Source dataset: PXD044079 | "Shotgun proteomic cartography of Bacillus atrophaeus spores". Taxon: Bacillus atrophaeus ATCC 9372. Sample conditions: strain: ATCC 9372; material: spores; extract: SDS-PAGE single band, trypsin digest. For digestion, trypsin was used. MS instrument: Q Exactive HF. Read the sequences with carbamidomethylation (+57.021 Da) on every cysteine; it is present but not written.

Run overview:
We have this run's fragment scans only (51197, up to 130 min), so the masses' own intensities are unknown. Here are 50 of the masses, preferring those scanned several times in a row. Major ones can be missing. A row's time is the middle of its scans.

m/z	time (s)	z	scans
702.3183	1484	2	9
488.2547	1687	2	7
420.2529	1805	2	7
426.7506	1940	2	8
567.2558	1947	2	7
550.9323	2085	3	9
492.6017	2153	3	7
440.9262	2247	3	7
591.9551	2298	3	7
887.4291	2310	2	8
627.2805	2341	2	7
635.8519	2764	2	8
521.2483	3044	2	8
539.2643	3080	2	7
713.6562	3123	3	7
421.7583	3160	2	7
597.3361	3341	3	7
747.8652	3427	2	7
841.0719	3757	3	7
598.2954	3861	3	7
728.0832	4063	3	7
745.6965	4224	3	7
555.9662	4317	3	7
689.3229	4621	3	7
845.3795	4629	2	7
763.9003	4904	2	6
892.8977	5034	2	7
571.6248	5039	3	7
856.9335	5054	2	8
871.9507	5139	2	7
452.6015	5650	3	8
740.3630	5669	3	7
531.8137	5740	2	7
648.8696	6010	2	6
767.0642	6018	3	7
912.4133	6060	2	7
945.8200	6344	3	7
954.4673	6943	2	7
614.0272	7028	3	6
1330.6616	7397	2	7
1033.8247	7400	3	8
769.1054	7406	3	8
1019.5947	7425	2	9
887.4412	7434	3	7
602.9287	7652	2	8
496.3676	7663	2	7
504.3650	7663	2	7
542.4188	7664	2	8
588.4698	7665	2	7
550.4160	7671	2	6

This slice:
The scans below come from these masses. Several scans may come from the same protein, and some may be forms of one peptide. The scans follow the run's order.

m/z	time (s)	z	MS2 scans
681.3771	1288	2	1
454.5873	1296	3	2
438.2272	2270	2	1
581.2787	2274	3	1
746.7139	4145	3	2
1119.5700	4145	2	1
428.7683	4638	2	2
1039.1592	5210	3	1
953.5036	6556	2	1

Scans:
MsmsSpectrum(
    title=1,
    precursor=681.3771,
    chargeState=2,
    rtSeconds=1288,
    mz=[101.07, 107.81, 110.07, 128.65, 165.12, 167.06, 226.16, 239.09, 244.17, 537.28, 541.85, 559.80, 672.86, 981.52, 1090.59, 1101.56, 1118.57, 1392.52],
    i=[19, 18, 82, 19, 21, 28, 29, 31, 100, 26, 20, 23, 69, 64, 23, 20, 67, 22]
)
Peak labels: {"244.17": "y2 +PK", "981.52": "b9", "1118.57": "b10 +H", "559.80": "b10 2+", "226.16": "y2-H2O", "1101.56": "b10-NH3", "1090.59": "a10", "672.86": "p-NH3 2+", "110.07": "Imm-H"}
Peptide candidates:
1) RPVAVVMNNHPK (confidence 0.60)
Protein: Lipoprotein (BATR1942_00815, A0ABM5LTM9), if the peptide is right

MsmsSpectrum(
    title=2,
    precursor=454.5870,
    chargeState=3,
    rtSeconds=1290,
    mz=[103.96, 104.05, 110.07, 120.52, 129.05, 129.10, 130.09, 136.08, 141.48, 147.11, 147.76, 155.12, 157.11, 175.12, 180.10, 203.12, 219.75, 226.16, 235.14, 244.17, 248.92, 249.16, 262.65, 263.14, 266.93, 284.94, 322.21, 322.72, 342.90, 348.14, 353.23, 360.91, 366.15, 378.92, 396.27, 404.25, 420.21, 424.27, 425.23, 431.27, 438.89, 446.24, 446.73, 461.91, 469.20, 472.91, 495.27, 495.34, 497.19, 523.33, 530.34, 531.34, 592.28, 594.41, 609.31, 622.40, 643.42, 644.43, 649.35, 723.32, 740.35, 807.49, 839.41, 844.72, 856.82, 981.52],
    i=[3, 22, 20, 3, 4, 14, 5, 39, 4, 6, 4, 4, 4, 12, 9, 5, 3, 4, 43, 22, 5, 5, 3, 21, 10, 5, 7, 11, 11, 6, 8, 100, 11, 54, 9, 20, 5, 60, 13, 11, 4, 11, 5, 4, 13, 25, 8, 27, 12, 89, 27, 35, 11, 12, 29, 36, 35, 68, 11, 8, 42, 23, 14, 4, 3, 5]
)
Peak labels: {"147.11": "y1 +K", "244.17": "y2 +P", "495.27": "y4 +NH", "609.31": "y5 +N", "740.35": "y6 +M", "839.41": "y7 +V", "420.21": "y7 2+", "353.23": "b3 +RPV", "424.27": "b4 +A", "523.33": "b5 +V", "622.40": "b6 +V", "981.52": "b9 +MNN", "129.10": "y1-H2O", "130.09": "y1-NH3", "226.16": "y2-H2O", "592.28": "y5-NH3", "723.32": "y6-NH3", "396.27": "a4", "495.34": "a5", "594.41": "a6", "366.15": "int. NNH", "497.19": "int. MNNH", "104.05": "Imm-M", "110.07": "Imm-H"}
Peptide candidates:
1) RPVAVVMNNHPK (confidence 0.99)
Protein: Lipoprotein (BATR1942_00815, A0ABM5LTM9)

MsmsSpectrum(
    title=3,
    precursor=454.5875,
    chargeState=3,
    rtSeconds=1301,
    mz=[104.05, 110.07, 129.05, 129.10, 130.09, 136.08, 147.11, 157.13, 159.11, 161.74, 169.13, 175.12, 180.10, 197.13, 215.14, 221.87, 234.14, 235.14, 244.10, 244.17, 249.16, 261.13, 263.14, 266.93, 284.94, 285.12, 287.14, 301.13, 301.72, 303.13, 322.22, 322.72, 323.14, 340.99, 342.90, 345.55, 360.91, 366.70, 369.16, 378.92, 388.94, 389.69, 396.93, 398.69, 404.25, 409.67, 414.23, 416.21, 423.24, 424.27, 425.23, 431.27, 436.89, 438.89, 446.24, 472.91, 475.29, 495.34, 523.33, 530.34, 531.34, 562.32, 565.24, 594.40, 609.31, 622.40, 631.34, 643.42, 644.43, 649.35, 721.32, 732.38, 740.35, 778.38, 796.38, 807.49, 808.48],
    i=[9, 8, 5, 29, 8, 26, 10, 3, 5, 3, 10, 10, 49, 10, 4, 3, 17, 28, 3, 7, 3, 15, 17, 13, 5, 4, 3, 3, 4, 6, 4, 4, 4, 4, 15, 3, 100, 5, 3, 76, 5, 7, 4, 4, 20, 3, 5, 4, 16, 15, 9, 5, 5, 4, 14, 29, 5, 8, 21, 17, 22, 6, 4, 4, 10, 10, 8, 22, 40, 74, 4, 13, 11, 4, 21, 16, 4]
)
The same precursor as scan 2 and at about the same time. The peaks in common include that scan's b4, b5, b6, y1, y2, y5 and y6.
Peak labels: {"147.11": "y1 +K", "244.17": "y2 +P", "609.31": "y5 +NNH", "740.35": "y6 +M", "424.27": "b4", "523.33": "b5 +V", "622.40": "b6 +V", "129.10": "y1-H2O", "130.09": "y1-NH3", "495.34": "a5", "594.40": "a6", "104.05": "Imm-M", "110.07": "Imm-H"}
Peptide candidates:
1) RPVAVVMNNHPK (confidence 0.90)
Protein: Lipoprotein (BATR1942_00815, A0ABM5LTM9)

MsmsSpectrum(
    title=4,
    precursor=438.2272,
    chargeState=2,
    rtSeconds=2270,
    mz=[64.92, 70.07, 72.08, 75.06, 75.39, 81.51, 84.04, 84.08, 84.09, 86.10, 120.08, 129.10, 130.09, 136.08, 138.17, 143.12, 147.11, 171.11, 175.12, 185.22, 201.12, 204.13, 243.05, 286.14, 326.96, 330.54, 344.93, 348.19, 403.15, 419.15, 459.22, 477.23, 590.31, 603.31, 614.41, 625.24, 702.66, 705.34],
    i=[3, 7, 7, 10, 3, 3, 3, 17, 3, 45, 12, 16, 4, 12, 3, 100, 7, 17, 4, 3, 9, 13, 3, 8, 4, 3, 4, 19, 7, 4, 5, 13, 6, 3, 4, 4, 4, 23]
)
Peak labels: {"147.11": "y1 +K", "204.13": "y2 +G", "348.19": "y4 +SG", "477.23": "y5 +E", "590.31": "y6 +I", "705.34": "y7 +D", "171.11": "b2 +GI", "286.14": "b3 +D", "129.10": "y1-H2O", "130.09": "y1-NH3", "459.22": "y5-H2O", "143.12": "a2", "84.04": "Imm-E-H2O", "84.08": "Imm-K-NH3", "86.10": "Imm-L/I"}
Peptide candidates:
1) GIDIESGGK (confidence 0.99)
Protein: Lipoprotein (BATR1942_00815, A0ABM5LTM9)

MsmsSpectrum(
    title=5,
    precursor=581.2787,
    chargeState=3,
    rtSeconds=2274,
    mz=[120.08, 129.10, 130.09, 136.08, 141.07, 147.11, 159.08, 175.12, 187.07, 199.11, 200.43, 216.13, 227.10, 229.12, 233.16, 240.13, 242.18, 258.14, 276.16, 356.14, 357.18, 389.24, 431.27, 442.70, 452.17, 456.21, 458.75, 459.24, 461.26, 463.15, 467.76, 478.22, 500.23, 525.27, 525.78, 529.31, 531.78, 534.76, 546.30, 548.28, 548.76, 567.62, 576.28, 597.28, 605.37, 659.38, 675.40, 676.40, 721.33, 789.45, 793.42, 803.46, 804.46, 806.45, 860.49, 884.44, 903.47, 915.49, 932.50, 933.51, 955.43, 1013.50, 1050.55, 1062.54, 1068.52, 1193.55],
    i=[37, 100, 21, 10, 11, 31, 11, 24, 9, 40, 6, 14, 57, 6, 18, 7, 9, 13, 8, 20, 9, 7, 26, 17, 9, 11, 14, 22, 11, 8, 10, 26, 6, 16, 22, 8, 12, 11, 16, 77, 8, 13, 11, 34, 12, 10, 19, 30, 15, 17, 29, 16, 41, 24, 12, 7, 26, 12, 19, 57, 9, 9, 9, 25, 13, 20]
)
Peak labels: {"147.11": "y1 +K", "199.11": "y3 2+ +SY", "500.23": "y8 2+", "548.76": "y9 2+ +P", "1193.55": "y10 +P", "597.28": "y10 2+", "187.07": "b2 +AD", "129.10": "y1-H2O", "130.09": "y1-NH3", "159.08": "a2", "120.08": "Imm-F", "136.08": "Imm-Y"}
Peptide candidates:
1) ADFSKPPHNSYTSYK (confidence 0.90)
Protein: Lipoprotein (BATR1942_00815, A0ABM5LTM9)
Probable second peptide in the scan: TPNRHDYALKPFER [z=3] - y1 175.12, y4 548.28, b6 721.33, y7 860.49, b9 1068.52

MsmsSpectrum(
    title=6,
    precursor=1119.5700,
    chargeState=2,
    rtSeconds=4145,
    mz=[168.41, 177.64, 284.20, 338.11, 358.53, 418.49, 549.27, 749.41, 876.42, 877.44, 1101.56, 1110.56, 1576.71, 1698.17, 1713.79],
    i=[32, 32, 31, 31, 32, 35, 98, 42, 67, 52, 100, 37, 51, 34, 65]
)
Peak labels: {"876.42": "y7", "1576.71": "y14", "1713.79": "y15 +H", "284.20": "b3 +GLL", "1110.56": "p-H2O 2+"}
Peptide candidates:
1) GLLIQHGNAIETDWKNESGR (confidence 0.60)
Protein: Lipoprotein (BATR1942_00815, A0ABM5LTM9), if the peptide is right

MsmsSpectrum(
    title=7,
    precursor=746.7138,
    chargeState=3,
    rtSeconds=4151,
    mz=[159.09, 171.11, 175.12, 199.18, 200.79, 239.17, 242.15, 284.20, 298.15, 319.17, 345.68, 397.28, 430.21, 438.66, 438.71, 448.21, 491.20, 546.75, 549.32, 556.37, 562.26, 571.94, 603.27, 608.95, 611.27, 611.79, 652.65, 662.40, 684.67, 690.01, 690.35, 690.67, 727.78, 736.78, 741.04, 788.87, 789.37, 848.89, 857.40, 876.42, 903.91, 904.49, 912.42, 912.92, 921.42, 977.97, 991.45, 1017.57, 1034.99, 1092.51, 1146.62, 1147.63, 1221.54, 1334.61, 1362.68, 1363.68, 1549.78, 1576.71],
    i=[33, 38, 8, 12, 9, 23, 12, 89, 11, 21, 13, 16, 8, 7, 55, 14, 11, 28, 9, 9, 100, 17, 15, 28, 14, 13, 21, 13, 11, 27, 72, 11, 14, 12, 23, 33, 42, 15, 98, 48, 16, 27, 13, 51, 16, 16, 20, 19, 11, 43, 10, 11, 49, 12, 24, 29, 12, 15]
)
Peak labels: {"175.12": "y1 +R", "319.17": "y3 +SG", "448.21": "y4 +E", "562.26": "y5 +N", "690.35": "y6 +K", "345.68": "y6 2+", "876.42": "y7 +W", "438.71": "y7 2+", "991.45": "y8 +D", "1092.51": "y9 +T", "546.75": "y9 2+", "1221.54": "y10 +E", "611.27": "y10 2+", "1334.61": "y11 +I", "1576.71": "y14 +GNA", "788.87": "y14 2+", "857.40": "y15 2+ +H", "921.42": "y16 2+ +Q", "977.97": "y17 2+ +I", "690.01": "y18 3+ +L", "171.11": "b2 +GL", "284.20": "b3 +L", "397.28": "b4 +I", "662.40": "b6 +QH", "904.49": "b9 +GNA", "1017.57": "b10 +I", "1146.62": "b11 +E", "1362.68": "b13 +TD", "430.21": "y4-H2O", "848.89": "y15-NH3 2+", "912.42": "y16-H2O 2+", "912.92": "y16-NH3 2+", "741.04": "p-NH3 3+", "242.15": "int. IQ", "159.09": "Imm-W", "789.37": "y14 2+ 13C", "1147.63": "b11 13C", "1363.68": "b13 13C"}
Peptide candidates:
1) GLLIQHGNAIETDWKNESGR (confidence 0.99)
Protein: Lipoprotein (BATR1942_00815, A0ABM5LTM9)

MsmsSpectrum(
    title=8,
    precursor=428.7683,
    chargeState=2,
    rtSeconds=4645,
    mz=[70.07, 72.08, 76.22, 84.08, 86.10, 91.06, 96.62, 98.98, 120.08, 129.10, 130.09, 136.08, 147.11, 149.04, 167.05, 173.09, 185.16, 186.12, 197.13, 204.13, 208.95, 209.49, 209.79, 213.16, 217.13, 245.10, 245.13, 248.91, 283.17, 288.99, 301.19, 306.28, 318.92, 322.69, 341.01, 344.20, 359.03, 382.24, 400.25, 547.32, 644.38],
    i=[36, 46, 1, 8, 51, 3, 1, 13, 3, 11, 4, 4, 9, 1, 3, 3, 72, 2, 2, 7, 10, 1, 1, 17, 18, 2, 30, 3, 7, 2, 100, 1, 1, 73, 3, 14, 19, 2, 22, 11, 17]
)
Peak labels: {"147.11": "y1 +K", "204.13": "y2 +G", "301.19": "y3 +P", "400.25": "y4 +V", "547.32": "y5 +F", "644.38": "y6 +P", "322.69": "y6 2+", "213.16": "b2 +VL", "129.10": "y1-H2O", "130.09": "y1-NH3", "186.12": "y2-H2O", "283.17": "y3-H2O", "382.24": "y4-H2O", "185.16": "a2", "197.13": "int. VP", "217.13": "int. PF-CO", "245.13": "int. PF", "344.20": "int. PFV", "70.07": "Imm-P", "72.08": "Imm-V", "84.08": "Imm-K-NH3", "86.10": "Imm-L/I", "120.08": "Imm-F"}
Peptide candidates:
1) VLPFVPGK (confidence 0.99)
Protein: Lipoprotein (BATR1942_00815, A0ABM5LTM9)

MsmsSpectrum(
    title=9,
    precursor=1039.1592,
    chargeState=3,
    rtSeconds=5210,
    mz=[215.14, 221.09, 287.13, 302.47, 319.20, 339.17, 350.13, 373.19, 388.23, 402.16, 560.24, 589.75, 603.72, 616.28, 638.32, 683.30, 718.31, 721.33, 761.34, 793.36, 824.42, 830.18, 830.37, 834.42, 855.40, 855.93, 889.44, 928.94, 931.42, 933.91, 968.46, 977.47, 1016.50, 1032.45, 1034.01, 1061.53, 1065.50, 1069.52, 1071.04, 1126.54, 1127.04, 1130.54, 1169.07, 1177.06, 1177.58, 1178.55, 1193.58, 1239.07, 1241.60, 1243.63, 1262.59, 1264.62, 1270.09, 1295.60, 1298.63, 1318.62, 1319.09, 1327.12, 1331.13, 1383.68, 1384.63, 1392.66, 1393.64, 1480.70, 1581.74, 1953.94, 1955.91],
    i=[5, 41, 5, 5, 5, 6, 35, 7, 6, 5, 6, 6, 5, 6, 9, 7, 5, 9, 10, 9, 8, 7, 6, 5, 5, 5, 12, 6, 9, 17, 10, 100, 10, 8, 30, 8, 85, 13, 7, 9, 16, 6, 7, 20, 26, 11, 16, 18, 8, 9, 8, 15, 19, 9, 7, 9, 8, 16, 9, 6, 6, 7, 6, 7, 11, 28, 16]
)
Peak labels: {"388.23": "y3 +NVR", "638.32": "y5 +SY", "968.46": "y8 +SNE", "1065.50": "y9 +P", "1193.58": "y10 +K", "1264.62": "y11 +A", "1480.70": "y13 +SE", "1581.74": "y14 +T", "855.40": "y15 2+ +Q", "928.94": "y16 2+ +F", "1953.94": "y17 +P", "977.47": "y17 2+", "1034.01": "y18 2+ +L", "1069.52": "y19 2+ +A", "1126.54": "y20 2+ +N", "1177.06": "y21 2+ +T", "1241.60": "y22 2+ +E", "1270.09": "y23 2+ +G", "1327.12": "y24 2+ +N", "1383.68": "y25 2+ +L", "221.09": "b2 +GY", "350.13": "b3 +E", "1318.62": "y24-NH3 2+", "560.24": "b5-NH3", "616.28": "b6-H2O", "1032.45": "b10-NH3", "287.13": "int. TNA", "373.19": "int. PFQ", "1127.04": "y20 2+ 13C"}
Peptide candidates:
1) GYELNGETNALPFQTSEAKPSNESYNVR (confidence 0.99)
Protein: Lipoprotein (BATR1942_00815, A0ABM5LTM9)

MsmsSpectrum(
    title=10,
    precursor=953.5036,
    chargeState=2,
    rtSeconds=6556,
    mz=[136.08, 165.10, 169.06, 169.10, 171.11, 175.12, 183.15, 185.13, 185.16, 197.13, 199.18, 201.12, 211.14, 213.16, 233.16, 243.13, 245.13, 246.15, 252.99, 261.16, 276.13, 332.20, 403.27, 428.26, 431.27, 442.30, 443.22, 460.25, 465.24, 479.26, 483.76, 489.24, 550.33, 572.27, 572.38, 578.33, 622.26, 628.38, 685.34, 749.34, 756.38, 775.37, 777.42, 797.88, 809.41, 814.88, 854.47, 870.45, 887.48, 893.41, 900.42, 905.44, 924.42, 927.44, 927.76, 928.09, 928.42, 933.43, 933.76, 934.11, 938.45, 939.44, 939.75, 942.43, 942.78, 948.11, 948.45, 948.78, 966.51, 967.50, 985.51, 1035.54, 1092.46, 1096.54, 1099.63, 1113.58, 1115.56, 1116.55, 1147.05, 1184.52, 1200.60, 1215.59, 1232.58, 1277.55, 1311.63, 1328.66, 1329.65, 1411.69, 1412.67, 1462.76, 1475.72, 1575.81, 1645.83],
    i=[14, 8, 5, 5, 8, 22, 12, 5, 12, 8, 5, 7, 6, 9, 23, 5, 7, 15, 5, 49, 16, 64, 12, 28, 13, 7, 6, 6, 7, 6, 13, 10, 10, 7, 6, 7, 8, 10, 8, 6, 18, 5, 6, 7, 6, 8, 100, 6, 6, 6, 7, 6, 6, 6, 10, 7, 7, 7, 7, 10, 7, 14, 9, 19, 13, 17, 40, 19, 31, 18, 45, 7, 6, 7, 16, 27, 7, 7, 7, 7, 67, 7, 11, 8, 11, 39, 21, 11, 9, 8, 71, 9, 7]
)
Peak labels: {"175.12": "y1 +R", "428.26": "y4 +GPV", "628.38": "y6 +TV", "854.47": "y8 +PE", "985.51": "y9 +M", "1113.58": "y10 +Q", "1200.60": "y11 +S", "1328.66": "y12 +Q", "1475.72": "y13 +F", "1645.83": "y15 +AV", "261.16": "b2 +FL", "332.20": "b3 +A", "431.27": "b4 +V", "578.33": "b5 +F", "967.50": "y9-H2O", "1096.54": "y10-NH3", "1311.63": "y12-NH3", "233.16": "a2", "403.27": "a4", "171.11": "int. AV", "185.13": "int. LA", "197.13": "int. PV", "201.12": "int. TV", "276.13": "int. FQ"}
Peptide candidates:
1) FLAVFQSQMPETVGPVR (confidence 0.90)
Protein: Lipoprotein (BATR1942_00815, A0ABM5LTM9)

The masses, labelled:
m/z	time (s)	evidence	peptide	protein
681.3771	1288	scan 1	RPVAVVMNNHPK (uncertain)	Lipoprotein (A0ABM5LTM9), if the peptide is right
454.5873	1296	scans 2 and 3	RPVAVVMNNHPK	Lipoprotein (A0ABM5LTM9)
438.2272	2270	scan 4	GIDIESGGK	Lipoprotein (A0ABM5LTM9)
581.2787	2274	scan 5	ADFSKPPHNSYTSYK	Lipoprotein (A0ABM5LTM9)
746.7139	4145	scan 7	GLLIQHGNAIETDWKNESGR	Lipoprotein (A0ABM5LTM9)
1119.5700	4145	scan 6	GLLIQHGNAIETDWKNESGR (uncertain)	Lipoprotein (A0ABM5LTM9), if the peptide is right
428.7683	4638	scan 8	VLPFVPGK	Lipoprotein (A0ABM5LTM9)
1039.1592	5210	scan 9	GYELNGETNALPFQTSEAKPSNESYNVR	Lipoprotein (A0ABM5LTM9)
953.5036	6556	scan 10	FLAVFQSQMPETVGPVR	Lipoprotein (A0ABM5LTM9)

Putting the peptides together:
- Scans 2, 3, 4, 5, 7, 8, 9 and 10: 7 peptides of Lipoprotein (BATR1942_00815, A0ABM5LTM9). These scans cover residues 50-61, 86-102, 153-167, 177-204, 267-295 and 304-311 of its 331 residues. Scans 1 and 6 may belong here too.